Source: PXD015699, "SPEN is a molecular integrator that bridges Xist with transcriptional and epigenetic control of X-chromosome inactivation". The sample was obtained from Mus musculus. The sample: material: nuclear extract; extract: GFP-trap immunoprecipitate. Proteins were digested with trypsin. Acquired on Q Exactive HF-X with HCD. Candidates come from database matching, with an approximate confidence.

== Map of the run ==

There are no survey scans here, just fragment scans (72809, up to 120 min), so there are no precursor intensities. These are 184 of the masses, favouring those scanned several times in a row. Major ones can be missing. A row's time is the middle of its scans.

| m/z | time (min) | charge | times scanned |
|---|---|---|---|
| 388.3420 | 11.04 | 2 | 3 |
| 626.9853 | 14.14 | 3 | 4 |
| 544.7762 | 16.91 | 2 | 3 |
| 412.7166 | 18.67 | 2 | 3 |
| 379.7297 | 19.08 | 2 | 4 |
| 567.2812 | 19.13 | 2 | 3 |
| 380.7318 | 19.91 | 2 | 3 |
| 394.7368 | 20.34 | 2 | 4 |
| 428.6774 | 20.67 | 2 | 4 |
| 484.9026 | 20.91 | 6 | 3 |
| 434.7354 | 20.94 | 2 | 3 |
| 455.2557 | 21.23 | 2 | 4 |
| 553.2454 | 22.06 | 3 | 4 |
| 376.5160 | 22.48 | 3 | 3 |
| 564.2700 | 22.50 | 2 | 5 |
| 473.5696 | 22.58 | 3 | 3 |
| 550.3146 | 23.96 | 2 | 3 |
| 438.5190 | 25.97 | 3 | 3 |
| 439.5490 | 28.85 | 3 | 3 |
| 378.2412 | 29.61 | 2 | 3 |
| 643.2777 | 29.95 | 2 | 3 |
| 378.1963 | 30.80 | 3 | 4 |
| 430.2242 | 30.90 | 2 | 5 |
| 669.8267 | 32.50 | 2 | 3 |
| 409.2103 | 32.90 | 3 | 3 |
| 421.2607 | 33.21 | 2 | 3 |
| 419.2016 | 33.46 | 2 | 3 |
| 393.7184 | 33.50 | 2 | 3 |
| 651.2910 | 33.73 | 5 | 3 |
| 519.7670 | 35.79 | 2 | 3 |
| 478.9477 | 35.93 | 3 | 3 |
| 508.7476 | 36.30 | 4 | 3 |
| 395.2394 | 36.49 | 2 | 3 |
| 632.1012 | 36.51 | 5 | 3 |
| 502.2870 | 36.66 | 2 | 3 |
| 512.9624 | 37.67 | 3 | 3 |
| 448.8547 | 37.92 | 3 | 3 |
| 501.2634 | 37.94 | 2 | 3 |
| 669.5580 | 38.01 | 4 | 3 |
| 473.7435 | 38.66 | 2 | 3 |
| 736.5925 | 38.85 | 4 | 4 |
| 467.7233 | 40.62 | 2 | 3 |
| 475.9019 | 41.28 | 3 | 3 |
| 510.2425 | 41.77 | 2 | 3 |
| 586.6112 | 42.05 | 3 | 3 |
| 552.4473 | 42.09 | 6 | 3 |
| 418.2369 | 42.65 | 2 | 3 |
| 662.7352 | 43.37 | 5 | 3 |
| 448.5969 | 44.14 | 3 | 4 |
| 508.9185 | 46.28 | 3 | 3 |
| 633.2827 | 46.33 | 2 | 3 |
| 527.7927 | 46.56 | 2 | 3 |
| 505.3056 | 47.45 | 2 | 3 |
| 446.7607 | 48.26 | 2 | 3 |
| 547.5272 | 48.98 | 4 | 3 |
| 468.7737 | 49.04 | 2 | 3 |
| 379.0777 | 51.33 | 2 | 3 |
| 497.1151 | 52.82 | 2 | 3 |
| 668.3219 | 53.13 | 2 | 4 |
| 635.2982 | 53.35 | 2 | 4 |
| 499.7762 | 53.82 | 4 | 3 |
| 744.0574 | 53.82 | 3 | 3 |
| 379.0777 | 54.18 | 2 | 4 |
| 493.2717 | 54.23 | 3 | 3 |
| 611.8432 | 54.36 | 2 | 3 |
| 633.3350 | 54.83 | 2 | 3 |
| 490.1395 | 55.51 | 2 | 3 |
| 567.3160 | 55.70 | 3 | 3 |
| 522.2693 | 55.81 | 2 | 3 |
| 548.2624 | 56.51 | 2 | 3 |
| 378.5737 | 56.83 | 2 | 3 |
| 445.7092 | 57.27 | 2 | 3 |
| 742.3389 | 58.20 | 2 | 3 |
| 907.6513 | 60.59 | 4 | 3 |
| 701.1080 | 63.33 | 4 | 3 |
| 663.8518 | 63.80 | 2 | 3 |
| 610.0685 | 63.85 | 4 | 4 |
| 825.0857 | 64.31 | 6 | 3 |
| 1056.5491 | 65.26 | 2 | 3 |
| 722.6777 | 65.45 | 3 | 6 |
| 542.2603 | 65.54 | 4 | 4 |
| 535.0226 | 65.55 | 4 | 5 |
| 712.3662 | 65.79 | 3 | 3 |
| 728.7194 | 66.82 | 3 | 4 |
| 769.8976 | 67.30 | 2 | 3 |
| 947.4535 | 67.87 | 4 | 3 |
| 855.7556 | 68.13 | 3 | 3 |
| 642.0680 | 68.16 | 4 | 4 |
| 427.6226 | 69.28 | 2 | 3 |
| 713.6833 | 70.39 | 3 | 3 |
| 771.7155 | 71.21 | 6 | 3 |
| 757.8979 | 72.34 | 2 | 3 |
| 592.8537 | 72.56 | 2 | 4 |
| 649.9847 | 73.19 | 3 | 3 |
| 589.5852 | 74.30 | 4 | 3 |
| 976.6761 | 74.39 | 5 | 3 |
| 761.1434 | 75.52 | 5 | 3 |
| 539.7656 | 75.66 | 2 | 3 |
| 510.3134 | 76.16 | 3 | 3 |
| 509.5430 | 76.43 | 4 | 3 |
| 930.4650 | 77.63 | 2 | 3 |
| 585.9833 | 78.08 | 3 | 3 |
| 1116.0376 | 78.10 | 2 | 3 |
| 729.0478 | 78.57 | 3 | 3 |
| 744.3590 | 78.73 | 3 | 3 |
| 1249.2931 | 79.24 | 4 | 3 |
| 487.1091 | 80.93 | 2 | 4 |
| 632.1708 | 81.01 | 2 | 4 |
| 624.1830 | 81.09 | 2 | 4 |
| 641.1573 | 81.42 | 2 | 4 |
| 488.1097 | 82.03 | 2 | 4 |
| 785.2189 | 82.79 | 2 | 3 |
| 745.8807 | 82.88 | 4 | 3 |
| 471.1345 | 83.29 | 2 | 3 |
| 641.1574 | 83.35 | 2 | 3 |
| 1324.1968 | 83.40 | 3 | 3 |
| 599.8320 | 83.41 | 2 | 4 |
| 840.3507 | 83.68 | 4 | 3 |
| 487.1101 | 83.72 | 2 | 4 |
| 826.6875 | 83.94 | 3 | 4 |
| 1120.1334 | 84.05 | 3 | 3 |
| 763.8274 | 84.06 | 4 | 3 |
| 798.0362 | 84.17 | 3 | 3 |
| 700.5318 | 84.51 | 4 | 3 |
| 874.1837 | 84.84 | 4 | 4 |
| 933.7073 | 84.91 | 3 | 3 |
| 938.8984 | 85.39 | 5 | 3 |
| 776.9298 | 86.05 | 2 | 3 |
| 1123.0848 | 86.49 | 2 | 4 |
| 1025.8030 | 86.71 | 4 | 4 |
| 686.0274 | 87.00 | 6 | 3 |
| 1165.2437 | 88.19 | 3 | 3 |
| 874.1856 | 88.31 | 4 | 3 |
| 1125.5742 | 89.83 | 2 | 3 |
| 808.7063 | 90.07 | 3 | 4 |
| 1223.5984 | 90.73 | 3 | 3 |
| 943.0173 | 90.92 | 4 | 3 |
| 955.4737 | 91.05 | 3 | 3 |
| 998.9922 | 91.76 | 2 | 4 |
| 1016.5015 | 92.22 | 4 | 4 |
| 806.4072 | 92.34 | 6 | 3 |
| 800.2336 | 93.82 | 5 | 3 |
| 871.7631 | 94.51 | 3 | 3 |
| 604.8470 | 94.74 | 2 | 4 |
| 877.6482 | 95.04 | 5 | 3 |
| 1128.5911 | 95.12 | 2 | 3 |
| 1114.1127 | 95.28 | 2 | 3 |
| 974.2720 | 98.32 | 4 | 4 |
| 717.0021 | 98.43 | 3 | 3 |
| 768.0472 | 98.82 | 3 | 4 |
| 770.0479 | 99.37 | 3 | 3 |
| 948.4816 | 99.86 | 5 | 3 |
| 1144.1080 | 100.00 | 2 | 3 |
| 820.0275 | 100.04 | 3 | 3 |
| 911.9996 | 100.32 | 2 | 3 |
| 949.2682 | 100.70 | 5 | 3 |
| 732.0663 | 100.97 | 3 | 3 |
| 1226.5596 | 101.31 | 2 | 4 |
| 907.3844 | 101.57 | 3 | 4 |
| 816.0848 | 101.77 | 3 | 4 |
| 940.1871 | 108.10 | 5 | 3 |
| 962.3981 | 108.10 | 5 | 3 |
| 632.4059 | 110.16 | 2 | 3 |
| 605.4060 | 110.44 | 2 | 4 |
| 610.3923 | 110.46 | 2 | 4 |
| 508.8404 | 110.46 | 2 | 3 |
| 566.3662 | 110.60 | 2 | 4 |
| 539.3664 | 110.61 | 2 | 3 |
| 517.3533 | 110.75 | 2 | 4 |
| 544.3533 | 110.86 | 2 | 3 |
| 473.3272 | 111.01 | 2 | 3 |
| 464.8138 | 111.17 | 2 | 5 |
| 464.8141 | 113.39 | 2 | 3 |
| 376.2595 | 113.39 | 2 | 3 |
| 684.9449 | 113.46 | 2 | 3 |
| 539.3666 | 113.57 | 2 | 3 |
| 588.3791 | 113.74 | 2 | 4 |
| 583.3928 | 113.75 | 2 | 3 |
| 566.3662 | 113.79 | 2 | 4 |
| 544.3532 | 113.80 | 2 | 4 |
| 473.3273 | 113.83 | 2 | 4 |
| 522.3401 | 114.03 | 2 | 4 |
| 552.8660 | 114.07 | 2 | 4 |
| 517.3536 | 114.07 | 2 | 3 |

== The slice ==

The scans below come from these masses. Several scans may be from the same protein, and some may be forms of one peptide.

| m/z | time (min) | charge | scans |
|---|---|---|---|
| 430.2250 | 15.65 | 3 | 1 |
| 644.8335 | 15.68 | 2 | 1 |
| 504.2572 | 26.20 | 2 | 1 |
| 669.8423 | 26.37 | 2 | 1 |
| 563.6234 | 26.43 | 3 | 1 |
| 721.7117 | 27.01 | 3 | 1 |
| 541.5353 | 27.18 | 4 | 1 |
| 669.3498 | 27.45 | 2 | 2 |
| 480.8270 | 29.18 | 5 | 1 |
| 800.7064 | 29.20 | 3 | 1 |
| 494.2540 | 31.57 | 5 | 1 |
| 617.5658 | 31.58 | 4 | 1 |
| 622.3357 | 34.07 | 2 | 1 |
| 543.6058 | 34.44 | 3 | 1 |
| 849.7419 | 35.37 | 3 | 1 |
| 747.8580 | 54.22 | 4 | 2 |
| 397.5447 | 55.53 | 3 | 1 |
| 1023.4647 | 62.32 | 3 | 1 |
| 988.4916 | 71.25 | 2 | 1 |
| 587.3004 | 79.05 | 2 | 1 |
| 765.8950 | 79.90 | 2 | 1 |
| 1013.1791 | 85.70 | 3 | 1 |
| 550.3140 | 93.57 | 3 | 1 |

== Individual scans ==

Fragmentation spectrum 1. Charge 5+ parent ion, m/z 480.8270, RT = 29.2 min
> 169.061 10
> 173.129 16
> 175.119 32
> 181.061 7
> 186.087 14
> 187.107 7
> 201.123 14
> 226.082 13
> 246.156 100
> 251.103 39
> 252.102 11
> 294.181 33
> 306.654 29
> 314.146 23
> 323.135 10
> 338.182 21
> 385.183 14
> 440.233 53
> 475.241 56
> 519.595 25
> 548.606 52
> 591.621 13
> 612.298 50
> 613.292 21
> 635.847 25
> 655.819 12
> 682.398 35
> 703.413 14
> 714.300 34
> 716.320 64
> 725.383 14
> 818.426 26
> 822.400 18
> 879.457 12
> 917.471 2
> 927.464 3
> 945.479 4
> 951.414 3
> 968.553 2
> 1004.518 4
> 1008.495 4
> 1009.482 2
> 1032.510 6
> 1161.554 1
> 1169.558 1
Suggested sequence: ANQAENESTRQYEGPLHHYR (99%)
Ions assigned:
169.06	b_2-NH3
175.12	y_1
186.09	b_2
306.65	y_4++
314.15	b_3
338.18	y_2
385.18	b_4
440.23	y_7++
475.24	y_3
519.60	y_12+++
548.61	y_13+++
591.62	y_14+++
612.30	y_4
725.38	y_5
822.40	y_13++
879.46	y_7
1008.50	y_8

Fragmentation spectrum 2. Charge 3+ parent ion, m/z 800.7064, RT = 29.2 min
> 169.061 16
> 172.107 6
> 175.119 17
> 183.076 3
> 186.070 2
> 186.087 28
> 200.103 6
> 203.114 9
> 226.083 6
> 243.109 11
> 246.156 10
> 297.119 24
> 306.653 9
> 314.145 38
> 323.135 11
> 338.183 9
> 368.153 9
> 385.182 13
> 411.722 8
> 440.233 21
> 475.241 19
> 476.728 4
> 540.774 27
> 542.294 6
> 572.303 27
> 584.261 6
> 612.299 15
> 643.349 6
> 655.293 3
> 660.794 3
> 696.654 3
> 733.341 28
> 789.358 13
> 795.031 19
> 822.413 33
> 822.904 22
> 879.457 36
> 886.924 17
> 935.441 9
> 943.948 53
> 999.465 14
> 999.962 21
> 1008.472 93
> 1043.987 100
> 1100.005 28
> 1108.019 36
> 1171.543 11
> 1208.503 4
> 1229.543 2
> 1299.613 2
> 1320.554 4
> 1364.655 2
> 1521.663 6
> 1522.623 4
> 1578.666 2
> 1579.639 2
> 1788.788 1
The same neutral mass as scan 1, in a different charge state and at about the same time. Shared peaks include scan 1's y_1, y_2, y_3, y_4, y_4++, y_7, y_7++ and y_13++.
Suggested sequence: ANQAENESTRQYEGPLHHYR (99%)
Ions assigned:
169.06	b_2-NH3
172.11	QA-CO internal
175.12	y_1
186.09	b_2
200.10	QA internal
243.11	NQ internal
297.12	b_3-NH3
306.65	y_4++
314.15	b_3
338.18	y_2
368.15	b_4-NH3
385.18	b_4
411.72	y_6++
440.23	y_7++
475.24	y_3
612.30	y_4
795.03	parent-NH3+++
822.41	y_13++
879.46	y_7
886.92	y_14++
935.44	y_15-NH3++
943.95	y_15++
999.47	y_16-H2O++
999.96	y_16-NH3++
1008.47	y_16++
1043.99	y_17++
1108.02	y_18++
1229.54	b_11
1299.61	y_10
1521.66	b_13
1578.67	b_14

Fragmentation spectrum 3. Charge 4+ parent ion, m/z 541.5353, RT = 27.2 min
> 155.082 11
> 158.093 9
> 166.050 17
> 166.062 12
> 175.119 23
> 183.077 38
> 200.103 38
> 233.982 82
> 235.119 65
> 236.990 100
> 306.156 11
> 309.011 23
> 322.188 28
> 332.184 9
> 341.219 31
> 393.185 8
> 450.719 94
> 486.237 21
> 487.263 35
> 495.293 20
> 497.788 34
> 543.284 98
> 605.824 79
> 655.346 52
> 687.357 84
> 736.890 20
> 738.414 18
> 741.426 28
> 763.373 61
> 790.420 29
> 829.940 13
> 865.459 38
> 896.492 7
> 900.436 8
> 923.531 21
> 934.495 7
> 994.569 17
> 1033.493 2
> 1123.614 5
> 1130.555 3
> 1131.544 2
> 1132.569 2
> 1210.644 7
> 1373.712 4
Suggested sequence: AQPHASVVYSEAGKDKGPPPK (99%)
Ions assigned:
155.08	GP internal
183.08	b_2-NH3
200.10	b_2
235.12	PH internal
306.16	PHA internal
341.22	y_3
393.19	PHAS internal
495.29	y_5
497.79	y_10++
605.82	y_12++
655.35	y_19+++
687.36	y_13++
736.89	y_14++
738.41	y_7
790.42	b_8
829.94	y_16++
865.46	y_17++
923.53	y_9
994.57	y_10
1123.61	y_11
1210.64	y_12
1373.71	y_13

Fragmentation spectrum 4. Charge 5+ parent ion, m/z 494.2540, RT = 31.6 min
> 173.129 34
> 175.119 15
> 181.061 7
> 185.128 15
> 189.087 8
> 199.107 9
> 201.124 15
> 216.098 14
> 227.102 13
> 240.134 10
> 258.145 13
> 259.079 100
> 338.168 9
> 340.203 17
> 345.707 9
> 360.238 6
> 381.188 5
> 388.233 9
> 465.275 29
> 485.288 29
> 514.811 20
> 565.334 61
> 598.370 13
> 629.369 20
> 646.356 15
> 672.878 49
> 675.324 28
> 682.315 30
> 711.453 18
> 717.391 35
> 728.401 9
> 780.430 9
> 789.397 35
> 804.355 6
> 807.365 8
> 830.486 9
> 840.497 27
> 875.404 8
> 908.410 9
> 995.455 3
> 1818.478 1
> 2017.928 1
Suggested sequence: TSSRYSPESQSQTVLHPRPGPR (99%)
Ions assigned:
173.13	TV-CO internal
175.12	y_1
189.09	b_2
199.11	PE-CO internal
201.12	TV internal
216.10	SQ internal
227.10	PE internal
340.20	y_6++
465.28	y_8++
514.81	y_9++
565.33	y_10++
629.37	y_11++
672.88	y_12++
682.32	b_6
728.40	y_13-NH3++
780.43	y_14++
789.40	y_21+++
908.41	b_8

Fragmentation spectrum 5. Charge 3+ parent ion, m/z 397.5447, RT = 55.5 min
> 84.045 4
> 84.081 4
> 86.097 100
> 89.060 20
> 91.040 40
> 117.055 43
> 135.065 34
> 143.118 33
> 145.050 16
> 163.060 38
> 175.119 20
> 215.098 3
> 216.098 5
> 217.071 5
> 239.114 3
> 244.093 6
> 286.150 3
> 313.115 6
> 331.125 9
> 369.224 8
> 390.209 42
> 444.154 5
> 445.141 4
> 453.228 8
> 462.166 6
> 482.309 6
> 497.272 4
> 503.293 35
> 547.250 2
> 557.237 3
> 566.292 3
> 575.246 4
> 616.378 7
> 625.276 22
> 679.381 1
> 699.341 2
Suggested sequence: QDSMLLLSQR (99%)
Ions assigned:
84.05	Imm-Q-NH3
86.10	Imm-L/I
175.12	y_1
216.10	a_2
244.09	b_2
286.15	y_2-NH3
313.12	b_3-H2O
331.13	b_3
390.21	y_3
444.15	b_4-H2O
445.14	b_4-NH3
462.17	b_4
503.29	y_4
547.25	a_5
557.24	b_5-H2O
575.25	b_5
616.38	y_5

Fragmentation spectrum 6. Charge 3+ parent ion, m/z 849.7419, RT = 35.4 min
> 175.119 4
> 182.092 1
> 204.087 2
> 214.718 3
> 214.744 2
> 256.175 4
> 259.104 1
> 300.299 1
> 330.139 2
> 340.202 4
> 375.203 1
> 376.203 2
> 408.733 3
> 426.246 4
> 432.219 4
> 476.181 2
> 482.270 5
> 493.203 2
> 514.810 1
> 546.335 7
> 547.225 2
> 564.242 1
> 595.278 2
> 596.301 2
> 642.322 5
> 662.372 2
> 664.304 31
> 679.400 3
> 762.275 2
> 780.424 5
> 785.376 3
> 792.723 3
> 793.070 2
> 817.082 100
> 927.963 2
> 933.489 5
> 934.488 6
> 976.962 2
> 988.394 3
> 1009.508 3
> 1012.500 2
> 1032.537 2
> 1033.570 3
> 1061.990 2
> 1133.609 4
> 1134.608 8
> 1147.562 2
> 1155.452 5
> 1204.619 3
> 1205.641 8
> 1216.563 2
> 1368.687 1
Relative to scan 4, the neutral mass is about 79.97 Da heavier. Shared peaks include that scan's y_1, y_6++, y_9++ and y_14++. Moved by the same mass: that scan's b_6 to 762.28.
Suggested sequence: TSSRYS[Phospho]PESQSQTVLHPRPGPR (90%)
Ions assigned:
175.12	y_1
340.20	y_6++
408.73	y_7++
426.25	y_4
432.22	b_4
514.81	y_9++
595.28	b_5
662.37	y_6-NH3
664.30	b_6-H3PO4
679.40	y_6
762.28	b_6
780.42	y_14++
817.08	parent-H3PO4+++
976.96	y_17++
1009.51	y_18-H3PO4++
1012.50	b_18-H3PO4++

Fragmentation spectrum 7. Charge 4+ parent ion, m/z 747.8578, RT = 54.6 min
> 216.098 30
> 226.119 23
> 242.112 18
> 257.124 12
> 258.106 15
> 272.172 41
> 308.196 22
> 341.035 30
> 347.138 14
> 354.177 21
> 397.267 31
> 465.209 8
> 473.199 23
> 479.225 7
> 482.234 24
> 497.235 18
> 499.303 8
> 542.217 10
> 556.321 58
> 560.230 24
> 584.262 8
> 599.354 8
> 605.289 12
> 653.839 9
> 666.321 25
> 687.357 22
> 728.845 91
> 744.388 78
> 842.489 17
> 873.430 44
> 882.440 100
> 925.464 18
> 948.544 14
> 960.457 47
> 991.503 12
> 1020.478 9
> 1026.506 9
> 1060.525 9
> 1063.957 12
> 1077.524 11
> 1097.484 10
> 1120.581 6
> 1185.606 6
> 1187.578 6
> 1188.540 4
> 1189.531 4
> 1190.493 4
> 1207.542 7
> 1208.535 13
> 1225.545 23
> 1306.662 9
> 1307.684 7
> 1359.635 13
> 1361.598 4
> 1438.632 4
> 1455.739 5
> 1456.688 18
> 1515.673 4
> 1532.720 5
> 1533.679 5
Suggested sequence: SQQESPSPQQQPPLPPSSQSEGMGQVPR (99%)
Ions assigned:
216.10	b_2
226.12	PQ internal
257.12	QQ internal
258.11	QE internal
272.17	y_2
308.20	PPL internal
354.18	PQQ internal
473.20	b_4
482.23	PQQQ internal
497.24	PPSSQ internal
499.30	y_4
542.22	b_5-H2O
556.32	y_5
560.23	b_5
666.32	PSPQQQ internal
687.36	y_6
728.85	y_14++
744.39	y_7
873.43	y_8
882.44	y_17++
960.46	y_9
1097.48	b_10
1207.54	b_11-H2O
1225.55	b_11
1359.64	y_13
1456.69	y_14
1532.72	b_14

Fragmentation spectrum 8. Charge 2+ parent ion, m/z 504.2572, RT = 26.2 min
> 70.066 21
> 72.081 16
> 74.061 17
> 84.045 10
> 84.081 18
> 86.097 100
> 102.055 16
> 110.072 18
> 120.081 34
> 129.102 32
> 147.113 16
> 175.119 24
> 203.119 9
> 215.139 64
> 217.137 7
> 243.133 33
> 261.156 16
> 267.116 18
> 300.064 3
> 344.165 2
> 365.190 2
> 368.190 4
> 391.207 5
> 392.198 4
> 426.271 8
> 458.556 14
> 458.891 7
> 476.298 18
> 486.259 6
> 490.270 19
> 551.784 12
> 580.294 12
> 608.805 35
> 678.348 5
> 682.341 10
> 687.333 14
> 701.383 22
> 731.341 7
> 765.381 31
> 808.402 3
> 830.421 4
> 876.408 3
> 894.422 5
Suggested sequence: LESTSPM[Oxidation]VK (99%)
Ions assigned:
70.07	Imm-P
72.08	Imm-V
74.06	Imm-T
84.05	Imm-E-H2O
84.08	Imm-K-NH3
86.10	Imm-L/I
102.06	Imm-E
129.10	y_1-H2O
147.11	y_1
215.14	a_2
243.13	b_2
344.17	PM[Oxidation]V internal
426.27	y_4-CH4SO
490.27	y_4
678.35	y_6
701.38	y_7-CH4SO
765.38	y_7
830.42	y_8-CH4SO
876.41	y_8-H2O
894.42	y_8

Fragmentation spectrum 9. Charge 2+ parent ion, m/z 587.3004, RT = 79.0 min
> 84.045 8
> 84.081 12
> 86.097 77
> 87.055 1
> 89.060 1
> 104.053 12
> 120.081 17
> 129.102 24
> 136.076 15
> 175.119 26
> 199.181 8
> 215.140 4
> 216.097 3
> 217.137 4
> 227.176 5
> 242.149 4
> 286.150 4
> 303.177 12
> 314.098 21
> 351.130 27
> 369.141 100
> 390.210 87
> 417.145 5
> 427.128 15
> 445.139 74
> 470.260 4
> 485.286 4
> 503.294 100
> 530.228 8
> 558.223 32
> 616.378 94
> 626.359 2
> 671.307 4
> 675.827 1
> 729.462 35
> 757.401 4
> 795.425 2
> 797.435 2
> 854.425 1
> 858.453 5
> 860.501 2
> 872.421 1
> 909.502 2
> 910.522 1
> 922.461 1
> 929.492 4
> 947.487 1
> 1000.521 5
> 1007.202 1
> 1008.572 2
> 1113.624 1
Against scan 5, this peptide measures about 17.03 Da lighter. Shared peaks include that scan's y_1, y_3, y_4 and y_5. Moved by the same mass: that scan's b_3 to 314.10, b_4 to 445.14, b_5 to 558.22.
Suggested sequence: [Gln->pyro-Glu]-QDSMLLLSQR (99%)
Ions assigned:
84.05	a_1
86.10	Imm-L/I
104.05	Imm-M
175.12	y_1
199.18	LL-CO internal
216.10	SQ internal
227.18	LL internal
286.15	y_2-NH3
303.18	y_2
314.10	b_3
390.21	y_3
417.15	a_4
427.13	b_4-H2O
445.14	b_4
485.29	y_4-H2O
503.29	y_4
530.23	a_5
558.22	b_5
616.38	y_5
671.31	b_6
729.46	y_6
860.50	y_7

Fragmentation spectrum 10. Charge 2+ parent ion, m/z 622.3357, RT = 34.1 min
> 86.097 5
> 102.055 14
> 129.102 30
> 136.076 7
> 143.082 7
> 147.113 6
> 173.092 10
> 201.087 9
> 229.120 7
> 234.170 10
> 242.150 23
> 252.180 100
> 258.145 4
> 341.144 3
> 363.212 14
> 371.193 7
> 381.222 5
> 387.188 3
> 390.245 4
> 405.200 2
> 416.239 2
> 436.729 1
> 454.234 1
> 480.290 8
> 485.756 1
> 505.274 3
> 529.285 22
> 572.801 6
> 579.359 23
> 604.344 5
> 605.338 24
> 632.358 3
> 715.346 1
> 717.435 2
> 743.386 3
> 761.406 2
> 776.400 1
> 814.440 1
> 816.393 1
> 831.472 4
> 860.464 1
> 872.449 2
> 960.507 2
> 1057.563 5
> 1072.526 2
Suggested sequence: VSPENLVDKSR (99%)
Ions assigned:
86.10	Imm-L/I
102.06	Imm-E
390.25	y_3
416.24	y_7++
505.27	y_4
529.29	y_9++
572.80	y_10++
604.34	y_5
717.44	y_6
814.44	y_7-NH3
831.47	y_7
960.51	y_8
1057.56	y_9

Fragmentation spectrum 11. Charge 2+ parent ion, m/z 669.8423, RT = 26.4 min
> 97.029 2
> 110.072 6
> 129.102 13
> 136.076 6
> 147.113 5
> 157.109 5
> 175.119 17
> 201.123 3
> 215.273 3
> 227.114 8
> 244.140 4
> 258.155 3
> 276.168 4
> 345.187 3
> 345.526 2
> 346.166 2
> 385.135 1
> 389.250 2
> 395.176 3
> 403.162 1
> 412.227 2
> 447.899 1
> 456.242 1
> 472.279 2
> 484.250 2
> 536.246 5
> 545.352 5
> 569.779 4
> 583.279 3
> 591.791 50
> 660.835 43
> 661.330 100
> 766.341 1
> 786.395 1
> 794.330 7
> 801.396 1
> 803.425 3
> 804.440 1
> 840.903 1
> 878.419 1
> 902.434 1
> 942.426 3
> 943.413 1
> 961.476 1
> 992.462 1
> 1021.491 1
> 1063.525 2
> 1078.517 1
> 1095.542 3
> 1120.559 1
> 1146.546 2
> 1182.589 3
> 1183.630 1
Suggested sequence: SRYEEELRTR (98%)
Ions assigned:
136.08	Imm-Y
157.11	y_1-H2O
175.12	y_1
227.11	b_2-NH3
244.14	b_2
258.16	y_2-H2O
276.17	y_2
536.25	b_4
545.35	y_4
660.84	parent-H2O++
661.33	parent-NH3++
766.34	a_6
794.33	b_6
1063.53	b_8
1078.52	y_8-NH3
1095.54	y_8
1146.55	b_9-H2O

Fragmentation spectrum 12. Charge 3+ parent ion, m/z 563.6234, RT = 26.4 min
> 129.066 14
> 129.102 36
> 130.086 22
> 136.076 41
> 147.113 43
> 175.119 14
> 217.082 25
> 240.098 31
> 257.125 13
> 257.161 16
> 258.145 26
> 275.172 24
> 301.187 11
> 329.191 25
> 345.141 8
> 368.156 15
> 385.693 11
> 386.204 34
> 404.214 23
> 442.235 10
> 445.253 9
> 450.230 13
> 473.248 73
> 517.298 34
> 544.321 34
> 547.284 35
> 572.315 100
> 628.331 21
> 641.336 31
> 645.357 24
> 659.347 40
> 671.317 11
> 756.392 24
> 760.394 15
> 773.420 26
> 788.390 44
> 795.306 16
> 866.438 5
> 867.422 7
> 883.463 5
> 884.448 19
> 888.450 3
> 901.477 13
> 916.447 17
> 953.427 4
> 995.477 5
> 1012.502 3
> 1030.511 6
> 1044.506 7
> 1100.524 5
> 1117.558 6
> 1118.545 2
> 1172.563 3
Suggested sequence: SRSAAVSEQQQLEQK (99%)
Ions assigned:
129.10	y_1-H2O
130.09	y_1-NH3
147.11	y_1
217.08	SE internal
257.13	QQ internal
257.16	y_2-H2O
258.15	y_2-NH3
275.17	y_2
345.14	SEQ internal
385.69	b_8-H2O++
386.20	y_3-H2O
404.21	y_3
442.24	y_7-H2O++
445.25	a_5
473.25	b_5
517.30	y_4
544.32	a_6
572.32	b_6
628.33	y_5-NH3
641.34	b_7-H2O
645.36	y_5
659.35	b_7
756.39	y_6-NH3
760.39	a_8
773.42	y_6
788.39	b_8
883.46	y_7-H2O
884.45	y_7-NH3
888.45	a_9
901.48	y_7
916.45	b_9
1012.50	y_8-H2O
1030.51	y_8
1044.51	b_10
1100.52	y_9-NH3
1117.56	y_9
1172.56	b_11

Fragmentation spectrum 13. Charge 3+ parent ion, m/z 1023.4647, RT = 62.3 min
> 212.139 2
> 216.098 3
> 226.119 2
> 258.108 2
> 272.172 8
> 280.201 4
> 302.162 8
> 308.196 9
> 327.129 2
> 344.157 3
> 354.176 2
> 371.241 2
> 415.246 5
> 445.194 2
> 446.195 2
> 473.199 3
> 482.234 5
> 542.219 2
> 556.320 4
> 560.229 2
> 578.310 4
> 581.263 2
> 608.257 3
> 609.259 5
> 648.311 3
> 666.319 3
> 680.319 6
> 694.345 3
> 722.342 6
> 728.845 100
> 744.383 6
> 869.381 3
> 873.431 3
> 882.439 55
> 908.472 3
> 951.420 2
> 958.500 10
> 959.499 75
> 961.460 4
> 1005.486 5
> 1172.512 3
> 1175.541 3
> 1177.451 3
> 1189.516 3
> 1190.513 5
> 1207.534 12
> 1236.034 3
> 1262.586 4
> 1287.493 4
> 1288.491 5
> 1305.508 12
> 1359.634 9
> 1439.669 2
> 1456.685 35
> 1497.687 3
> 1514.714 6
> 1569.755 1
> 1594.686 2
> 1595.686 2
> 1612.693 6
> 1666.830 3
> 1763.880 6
Against scan 7, this peptide measures about 79.97 Da heavier. The peaks in common include that scan's y_2, y_5, y_7, y_8, y_13, y_14, y_14++ and y_17++. Shifted by that mass: that scan's b_10 to 1177.45, b_11 to 1305.51, b_14 to 1612.69.
Suggested sequence: SQQESPS[Phospho]PQQQPPLPPSSQSEGMGQVPR (85%); SQQES[Phospho]PSPQQQPPLPPSSQSEGMGQVPR (5%)
The site of the modification is ambiguous.
Ions assigned (first sequence):
216.10	b_2
226.12	PQ internal
258.11	QE internal
272.17	y_2
308.20	PPL internal
327.13	b_3-NH3
344.16	b_3
354.18	PQQ internal
371.24	y_3
473.20	b_4
482.23	PQQQ internal
542.22	b_5-H2O
556.32	y_5
560.23	b_5
680.32	y_13++
728.85	y_14++
744.38	y_7
873.43	y_8
882.44	y_17++
951.42	b_9-H3PO4
1175.54	y_11
1177.45	b_10
1207.53	b_11-H3PO4
1262.59	y_12
1287.49	b_11-H2O
1288.49	b_11-NH3
1305.51	b_11
1359.63	y_13
1439.67	y_14-NH3
1456.69	y_14
1514.71	b_14-H3PO4
1569.76	y_15
1594.69	b_14-H2O
1595.69	b_14-NH3
1612.69	b_14
1666.83	y_16
1763.88	y_17

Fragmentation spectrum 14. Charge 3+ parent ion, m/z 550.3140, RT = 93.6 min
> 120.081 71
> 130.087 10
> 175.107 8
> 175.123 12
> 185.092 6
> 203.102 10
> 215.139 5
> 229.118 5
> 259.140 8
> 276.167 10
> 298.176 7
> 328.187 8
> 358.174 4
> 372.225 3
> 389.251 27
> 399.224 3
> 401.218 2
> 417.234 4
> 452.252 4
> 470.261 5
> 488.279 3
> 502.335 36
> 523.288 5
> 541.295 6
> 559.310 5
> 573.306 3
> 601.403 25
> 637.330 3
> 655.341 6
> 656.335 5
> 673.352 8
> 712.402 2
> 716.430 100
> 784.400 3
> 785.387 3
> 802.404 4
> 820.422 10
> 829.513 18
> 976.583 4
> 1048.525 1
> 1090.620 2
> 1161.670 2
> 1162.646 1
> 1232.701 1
Suggested sequence: TTITAANFIDVIITR (99%)
Ions assigned:
120.08	Imm-F
175.11	a_2
185.09	b_2-H2O
203.10	b_2
215.14	TI internal
229.12	ID internal
259.14	y_2-NH3
276.17	y_2
298.18	b_3-H2O
328.19	IDV internal
358.17	TAAN internal
372.23	y_3-NH3
389.25	y_3
399.22	b_4-H2O
417.23	b_4
470.26	b_5-H2O
502.34	y_4
541.30	b_6-H2O
559.31	b_6
601.40	y_5
655.34	b_7-H2O
673.35	b_7
716.43	y_6
802.40	b_8-H2O
820.42	b_8
829.51	y_7
976.58	y_8
1048.53	b_10
1090.62	y_9
1161.67	y_10
1232.70	y_11

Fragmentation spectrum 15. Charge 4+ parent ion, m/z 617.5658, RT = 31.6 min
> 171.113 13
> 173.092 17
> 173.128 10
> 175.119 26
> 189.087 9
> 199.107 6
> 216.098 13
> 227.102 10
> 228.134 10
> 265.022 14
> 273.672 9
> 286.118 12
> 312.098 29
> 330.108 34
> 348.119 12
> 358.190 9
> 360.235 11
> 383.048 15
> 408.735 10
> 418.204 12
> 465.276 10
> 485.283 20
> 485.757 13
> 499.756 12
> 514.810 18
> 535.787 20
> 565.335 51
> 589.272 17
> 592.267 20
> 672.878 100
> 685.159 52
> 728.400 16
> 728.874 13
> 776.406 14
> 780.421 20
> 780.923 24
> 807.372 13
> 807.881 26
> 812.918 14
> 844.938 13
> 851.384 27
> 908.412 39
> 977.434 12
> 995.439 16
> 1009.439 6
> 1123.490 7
The same neutral mass as scan 4, in a different charge state and at about the same time. Shared peaks include that scan's b_2, b_8, y_1, y_8++, y_9++, y_10++, y_12++ and y_14++.
Suggested sequence: TSSRYSPESQSQTVLHPRPGPR (90%)
Ions assigned:
175.12	y_1
189.09	b_2
408.74	y_7++
465.28	y_8++
514.81	y_9++
565.34	y_10++
672.88	y_12++
728.40	y_13-NH3++
780.42	y_14++
780.92	y_14++ isotope
844.94	y_15++
908.41	b_8
977.43	b_9-H2O
995.44	b_9
1123.49	b_10

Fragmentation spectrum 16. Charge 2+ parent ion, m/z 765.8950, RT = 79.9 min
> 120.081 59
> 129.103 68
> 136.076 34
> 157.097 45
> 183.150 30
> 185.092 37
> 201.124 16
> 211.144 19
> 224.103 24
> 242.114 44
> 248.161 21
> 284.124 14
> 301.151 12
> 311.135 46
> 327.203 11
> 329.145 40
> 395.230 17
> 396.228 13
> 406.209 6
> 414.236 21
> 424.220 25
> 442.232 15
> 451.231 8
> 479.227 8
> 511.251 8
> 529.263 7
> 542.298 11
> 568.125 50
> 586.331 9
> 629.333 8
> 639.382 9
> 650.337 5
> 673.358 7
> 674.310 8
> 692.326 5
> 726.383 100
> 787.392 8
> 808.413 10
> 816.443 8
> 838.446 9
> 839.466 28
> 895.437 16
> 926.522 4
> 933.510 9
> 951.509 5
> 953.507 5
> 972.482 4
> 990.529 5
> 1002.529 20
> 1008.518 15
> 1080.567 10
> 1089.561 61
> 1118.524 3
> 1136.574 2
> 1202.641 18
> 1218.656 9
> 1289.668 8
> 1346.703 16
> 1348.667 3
Suggested sequence: SPGSISYLPSFFTK (99%)
Ions assigned:
120.08	Imm-F
129.10	y_1-H2O
136.08	Imm-Y
157.10	a_2
183.15	LP-CO internal
185.09	b_2
201.12	SI internal
211.14	LP internal
224.10	b_3-H2O
242.11	b_3
248.16	y_2
301.15	a_4
311.14	b_4-H2O
329.15	b_4
395.23	y_3
414.24	a_5
424.22	b_5-H2O
442.23	b_5
479.23	PSFF internal
511.25	b_6-H2O
529.26	b_6
542.30	y_4
629.33	y_5
674.31	b_7-H2O
692.33	b_7
726.38	y_6
787.39	b_8-H2O
839.47	y_7
1002.53	y_8
1089.56	y_9
1136.57	b_11
1202.64	y_10
1289.67	y_11
1346.70	y_12

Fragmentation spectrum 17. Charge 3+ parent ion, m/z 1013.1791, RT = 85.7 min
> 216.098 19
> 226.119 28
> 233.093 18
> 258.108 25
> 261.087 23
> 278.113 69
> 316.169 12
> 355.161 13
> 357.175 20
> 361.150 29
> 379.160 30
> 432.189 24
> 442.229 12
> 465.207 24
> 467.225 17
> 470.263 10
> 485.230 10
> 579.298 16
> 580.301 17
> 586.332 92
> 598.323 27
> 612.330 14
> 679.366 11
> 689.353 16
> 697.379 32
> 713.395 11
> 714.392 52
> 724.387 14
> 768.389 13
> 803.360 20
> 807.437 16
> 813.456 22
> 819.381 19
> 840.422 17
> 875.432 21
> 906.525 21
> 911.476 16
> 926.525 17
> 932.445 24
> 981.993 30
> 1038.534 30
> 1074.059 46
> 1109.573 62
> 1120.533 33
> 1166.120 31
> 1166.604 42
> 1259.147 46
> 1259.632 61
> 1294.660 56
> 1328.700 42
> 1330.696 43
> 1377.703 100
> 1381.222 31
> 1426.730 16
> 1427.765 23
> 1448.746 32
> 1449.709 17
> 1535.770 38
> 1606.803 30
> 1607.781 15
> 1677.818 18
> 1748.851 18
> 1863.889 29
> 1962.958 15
Suggested sequence: YNTAADALAALVDAAASAPQMDVSKTKESK (98%)
Ions assigned:
216.10	NT internal
226.12	PQ internal
258.11	AAD internal
261.09	b_2-NH3
278.11	b_2
357.18	VDAA internal
361.15	b_3-H2O
379.16	b_3
432.19	b_4-H2O
689.35	y_12++
768.39	y_14++
803.36	b_8-NH3
906.53	y_8
932.45	y_18++
981.99	y_19++
1038.53	y_20++
1074.06	y_21++
1109.57	y_22++
1166.12	y_23++
1259.15	y_25++
1294.66	y_26++
1377.70	y_12
1448.75	y_13
1535.77	y_14
1606.80	y_15
1863.89	y_18
1962.96	y_19

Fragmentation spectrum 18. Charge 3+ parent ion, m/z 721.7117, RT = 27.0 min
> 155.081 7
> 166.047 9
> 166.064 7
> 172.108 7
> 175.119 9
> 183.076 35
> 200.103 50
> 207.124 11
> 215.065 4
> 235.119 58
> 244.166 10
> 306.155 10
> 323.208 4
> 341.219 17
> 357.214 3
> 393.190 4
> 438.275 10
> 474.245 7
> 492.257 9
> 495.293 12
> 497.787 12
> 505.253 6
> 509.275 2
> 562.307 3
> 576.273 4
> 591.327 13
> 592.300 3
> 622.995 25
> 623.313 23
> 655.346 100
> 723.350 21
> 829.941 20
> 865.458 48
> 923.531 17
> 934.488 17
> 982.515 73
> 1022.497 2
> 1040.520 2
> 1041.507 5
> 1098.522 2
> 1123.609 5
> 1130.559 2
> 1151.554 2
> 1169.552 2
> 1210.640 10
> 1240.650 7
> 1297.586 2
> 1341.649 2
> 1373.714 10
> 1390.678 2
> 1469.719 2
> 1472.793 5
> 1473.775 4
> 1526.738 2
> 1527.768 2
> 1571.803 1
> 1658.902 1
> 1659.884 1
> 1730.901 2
The same neutral mass as scan 3, in a different charge state and at about the same time. The peaks in common include that scan's y_9, y_10++, y_11, y_12, y_13, y_16++, y_17++ and y_19+++.
Suggested sequence: AQPHASVVYSEAGKDKGPPPK (99%)
Ions assigned:
155.08	GP internal
172.11	a_2
183.08	b_2-NH3
200.10	b_2
207.12	PH-CO internal
235.12	PH internal
244.17	y_2
306.16	PHA internal
323.21	y_3-H2O
341.22	y_3
357.21	ASVV internal
393.19	PHAS internal
438.28	y_4
492.26	PHASV internal
495.29	y_5
497.79	y_10++
505.25	b_5
562.31	y_11++
576.27	b_11-H2O++
591.33	PHASVV internal
623.00	y_18+++
655.35	y_19+++
829.94	y_16++
865.46	y_17++
923.53	y_9
982.52	y_19++
1022.50	b_10-H2O
1040.52	b_10
1123.61	y_11
1151.55	b_11-H2O
1169.55	b_11
1210.64	y_12
1373.71	y_13

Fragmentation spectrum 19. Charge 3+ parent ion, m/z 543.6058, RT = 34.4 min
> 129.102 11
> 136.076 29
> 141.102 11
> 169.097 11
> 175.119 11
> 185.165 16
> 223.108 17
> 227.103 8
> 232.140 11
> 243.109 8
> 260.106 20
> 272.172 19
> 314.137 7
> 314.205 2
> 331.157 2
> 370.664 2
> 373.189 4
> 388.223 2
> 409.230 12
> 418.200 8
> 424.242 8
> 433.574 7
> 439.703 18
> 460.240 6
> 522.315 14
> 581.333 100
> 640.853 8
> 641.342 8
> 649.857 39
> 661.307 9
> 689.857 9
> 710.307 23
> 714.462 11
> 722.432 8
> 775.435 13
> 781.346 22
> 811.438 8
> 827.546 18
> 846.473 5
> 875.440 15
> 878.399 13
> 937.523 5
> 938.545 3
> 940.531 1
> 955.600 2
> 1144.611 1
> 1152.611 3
Suggested sequence: YSPESQSQTVLHPR (99%)
Ions assigned:
136.08	Imm-Y
175.12	y_1
223.11	a_2
272.17	y_2
314.14	SPE internal
409.23	y_3
460.24	y_12+++
522.32	y_4
689.86	y_12++
722.43	y_6
937.52	y_8
1152.61	y_10

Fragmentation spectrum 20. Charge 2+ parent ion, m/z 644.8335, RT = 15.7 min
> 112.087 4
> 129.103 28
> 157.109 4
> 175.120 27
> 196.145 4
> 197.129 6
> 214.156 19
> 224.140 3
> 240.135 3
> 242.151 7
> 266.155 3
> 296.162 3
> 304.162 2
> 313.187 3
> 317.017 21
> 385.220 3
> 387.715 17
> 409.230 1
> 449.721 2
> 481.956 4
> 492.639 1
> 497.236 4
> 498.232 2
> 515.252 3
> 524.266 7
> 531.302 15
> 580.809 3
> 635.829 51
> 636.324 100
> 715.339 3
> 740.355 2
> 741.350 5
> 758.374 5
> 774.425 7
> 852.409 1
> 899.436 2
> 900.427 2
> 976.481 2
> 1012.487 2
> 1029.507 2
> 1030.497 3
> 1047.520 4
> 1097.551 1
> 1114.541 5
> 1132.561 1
Suggested sequence: QIASDKDARER (99%)
Ions assigned:
112.09	Imm-R-NH3
157.11	y_1-H2O
175.12	y_1
214.16	a_2
224.14	b_2-H2O
242.15	b_2
296.16	b_3-NH3
304.16	y_2
313.19	b_3
387.72	y_6++
497.24	b_5-H2O
515.25	b_5
524.27	y_9++
531.30	y_4
580.81	y_10++
635.83	parent-H2O++
636.32	parent-NH3++
740.36	b_7-H2O
741.35	b_7-NH3
758.37	b_7
774.43	y_6
976.48	y_8
1029.51	y_9-H2O
1030.50	y_9-NH3
1047.52	y_9
1114.54	b_10

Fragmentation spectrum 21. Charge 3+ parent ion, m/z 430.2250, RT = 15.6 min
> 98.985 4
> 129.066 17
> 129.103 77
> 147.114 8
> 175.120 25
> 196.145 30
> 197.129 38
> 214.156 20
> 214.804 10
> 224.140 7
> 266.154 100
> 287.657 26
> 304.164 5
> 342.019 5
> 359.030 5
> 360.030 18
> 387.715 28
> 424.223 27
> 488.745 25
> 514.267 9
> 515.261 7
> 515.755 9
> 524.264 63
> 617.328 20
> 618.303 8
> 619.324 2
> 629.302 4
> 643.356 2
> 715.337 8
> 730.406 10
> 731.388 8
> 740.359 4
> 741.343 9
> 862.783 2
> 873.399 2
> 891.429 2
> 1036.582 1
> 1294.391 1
The same neutral mass as scan 20, in a different charge state and at about the same time. Recurring here: scan 20's y_1, y_2, y_6++ and y_9++.
Suggested sequence: QIASDKDARER (99%)
Ions assigned:
175.12	y_1
214.16	a_2
224.14	b_2-H2O
266.15	y_4++
304.16	y_2
387.72	y_6++
424.22	parent-H2O+++
488.75	y_8++
515.26	y_9-H2O++
515.76	y_9-NH3++
524.26	y_9++
629.30	y_5-NH3
740.36	b_7-H2O
741.34	b_7-NH3

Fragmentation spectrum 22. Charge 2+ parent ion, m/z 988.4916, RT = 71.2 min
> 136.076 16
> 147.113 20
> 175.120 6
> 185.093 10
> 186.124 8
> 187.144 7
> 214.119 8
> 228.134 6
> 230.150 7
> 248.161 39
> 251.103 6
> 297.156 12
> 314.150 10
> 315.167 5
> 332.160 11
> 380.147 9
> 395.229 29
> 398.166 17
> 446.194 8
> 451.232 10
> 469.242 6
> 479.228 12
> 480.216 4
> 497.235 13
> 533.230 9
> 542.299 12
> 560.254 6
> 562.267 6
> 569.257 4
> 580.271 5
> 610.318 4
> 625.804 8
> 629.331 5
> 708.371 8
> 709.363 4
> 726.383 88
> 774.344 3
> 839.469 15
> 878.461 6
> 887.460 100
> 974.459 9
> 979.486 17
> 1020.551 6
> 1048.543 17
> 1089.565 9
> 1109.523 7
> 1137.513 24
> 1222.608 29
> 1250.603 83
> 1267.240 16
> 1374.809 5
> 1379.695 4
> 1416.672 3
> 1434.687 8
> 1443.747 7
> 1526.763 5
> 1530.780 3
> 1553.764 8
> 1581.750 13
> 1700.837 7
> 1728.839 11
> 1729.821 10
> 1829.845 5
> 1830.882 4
Against scan 16, the neutral mass is about 445.19 Da heavier. Recurring here: that scan's y_2, y_3, y_4, y_5, y_6, y_7 and y_9. Shifted by that mass: that scan's b_4 to 774.34 (b_8 here), b_6 to 974.46 (b_10 here), b_7 to 1137.51 (b_11 here), b_11 to 1581.75 (b_15 here).
Suggested sequence: SDSRSPGSISYLPSFFTK (99%)
Ions assigned:
136.08	Imm-Y
147.11	y_1
185.09	SP internal
230.15	y_2-H2O
248.16	y_2
251.10	SY internal
314.15	PSF-H2O internal
332.16	PSF internal
395.23	y_3
446.19	b_4
479.23	PSFF internal
533.23	b_5
542.30	y_4
560.25	b_11-H2O++
569.26	b_11++
625.80	b_12++
629.33	y_5
708.37	y_6-H2O
709.36	y_6-NH3
726.38	y_6
774.34	b_8
839.47	y_7
878.46	y_16-H2O++
887.46	y_16++
974.46	b_10
979.49	parent-H2O++
1089.57	y_9
1109.52	a_11
1137.51	b_11
1222.61	a_12
1250.60	b_12
1416.67	b_14-H2O
1434.69	b_14
1443.75	y_13
1530.78	y_14
1553.76	a_15
1581.75	b_15
1700.84	a_16
1728.84	b_16
1829.85	b_17

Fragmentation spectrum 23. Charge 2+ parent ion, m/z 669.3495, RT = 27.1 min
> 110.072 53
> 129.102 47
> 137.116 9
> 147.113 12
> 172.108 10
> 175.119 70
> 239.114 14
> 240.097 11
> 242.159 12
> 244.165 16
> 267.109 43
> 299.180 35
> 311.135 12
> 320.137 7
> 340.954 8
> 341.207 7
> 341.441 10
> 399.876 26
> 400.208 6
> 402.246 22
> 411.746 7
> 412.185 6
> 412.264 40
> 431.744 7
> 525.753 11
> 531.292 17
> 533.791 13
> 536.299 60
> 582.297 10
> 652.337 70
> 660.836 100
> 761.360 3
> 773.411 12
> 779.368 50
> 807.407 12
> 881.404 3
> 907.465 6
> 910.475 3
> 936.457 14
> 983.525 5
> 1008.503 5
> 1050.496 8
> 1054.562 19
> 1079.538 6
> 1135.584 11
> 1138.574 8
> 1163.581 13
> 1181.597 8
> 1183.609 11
Suggested sequence: HEAARLEENLR (99%)
Ions assigned:
110.07	Imm-H
175.12	y_1
239.11	a_2
267.11	b_2
299.18	AAR internal
320.14	b_3-H2O
402.25	y_3
412.26	AARL internal
525.75	b_9++
531.29	y_4
536.30	y_9++
582.30	b_10++
660.84	parent-NH3++
773.41	y_6
807.41	b_7
936.46	b_8
983.53	y_8-NH3
1050.50	b_9
1054.56	y_9-NH3
1135.58	a_10
1163.58	b_10
1183.61	y_10-NH3

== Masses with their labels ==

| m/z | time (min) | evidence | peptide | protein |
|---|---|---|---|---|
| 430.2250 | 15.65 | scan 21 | QIASDKDARER | Ncor1 |
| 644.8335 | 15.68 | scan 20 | QIASDKDARER | Ncor1 |
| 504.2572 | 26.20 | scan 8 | LESTSPM[Oxidation]VK | Ncor1 |
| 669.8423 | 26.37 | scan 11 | SRYEEELRTR | Ncor1 |
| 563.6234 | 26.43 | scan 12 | SRSAAVSEQQQLEQK | Ncor1 |
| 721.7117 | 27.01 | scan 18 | AQPHASVVYSEAGKDKGPPPK | Ncor1 |
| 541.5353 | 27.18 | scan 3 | AQPHASVVYSEAGKDKGPPPK | Ncor1 |
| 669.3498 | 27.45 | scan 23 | HEAARLEENLR | Ncor1 |
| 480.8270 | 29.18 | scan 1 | ANQAENESTRQYEGPLHHYR | Ncor1 |
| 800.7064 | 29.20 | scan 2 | ANQAENESTRQYEGPLHHYR | Ncor1 |
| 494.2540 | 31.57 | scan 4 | TSSRYSPESQSQTVLHPRPGPR | Ncor1 |
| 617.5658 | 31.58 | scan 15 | TSSRYSPESQSQTVLHPRPGPR | Ncor1 |
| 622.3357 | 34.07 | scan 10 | VSPENLVDKSR | Ncor1 |
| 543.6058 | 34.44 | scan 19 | YSPESQSQTVLHPR | Ncor1 |
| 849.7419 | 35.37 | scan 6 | TSSRYS[Phospho]PESQSQTVLHPRPGPR | Ncor1 |
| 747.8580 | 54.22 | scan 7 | SQQESPSPQQQPPLPPSSQSEGMGQVPR | Ncor1 |
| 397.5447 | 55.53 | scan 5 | QDSMLLLSQR | Ncor1 |
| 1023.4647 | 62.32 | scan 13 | SQQESPS[Phospho]PQQQPPLPPSSQSEGMGQVPR (site uncertain) | Ncor1 |
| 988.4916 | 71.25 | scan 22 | SDSRSPGSISYLPSFFTK | Ncor1 |
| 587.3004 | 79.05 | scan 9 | [Gln->pyro-Glu]-QDSMLLLSQR | Ncor1 |
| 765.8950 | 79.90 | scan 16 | SPGSISYLPSFFTK | Ncor1 |
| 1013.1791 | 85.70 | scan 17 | YNTAADALAALVDAAASAPQMDVSKTKESK | Ncor1 |
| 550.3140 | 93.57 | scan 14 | TTITAANFIDVIITR | Ncor1 |

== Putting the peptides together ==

- Scans 1, 2, 3, 4, 5, 6, 7, 8, 9, 10, 11, 12, 13, 14, 15, 16, 17, 18, 19, 20, 21, 22 and 23: 16 peptides of Nuclear receptor corepressor 1 (Ncor1, Q60974). These scans cover residues 1830-1885, 1908-1938, 1941-1966, 2015-2062, 2111-2143, 2176-2185 and 2194-2220 of its 2453 residues.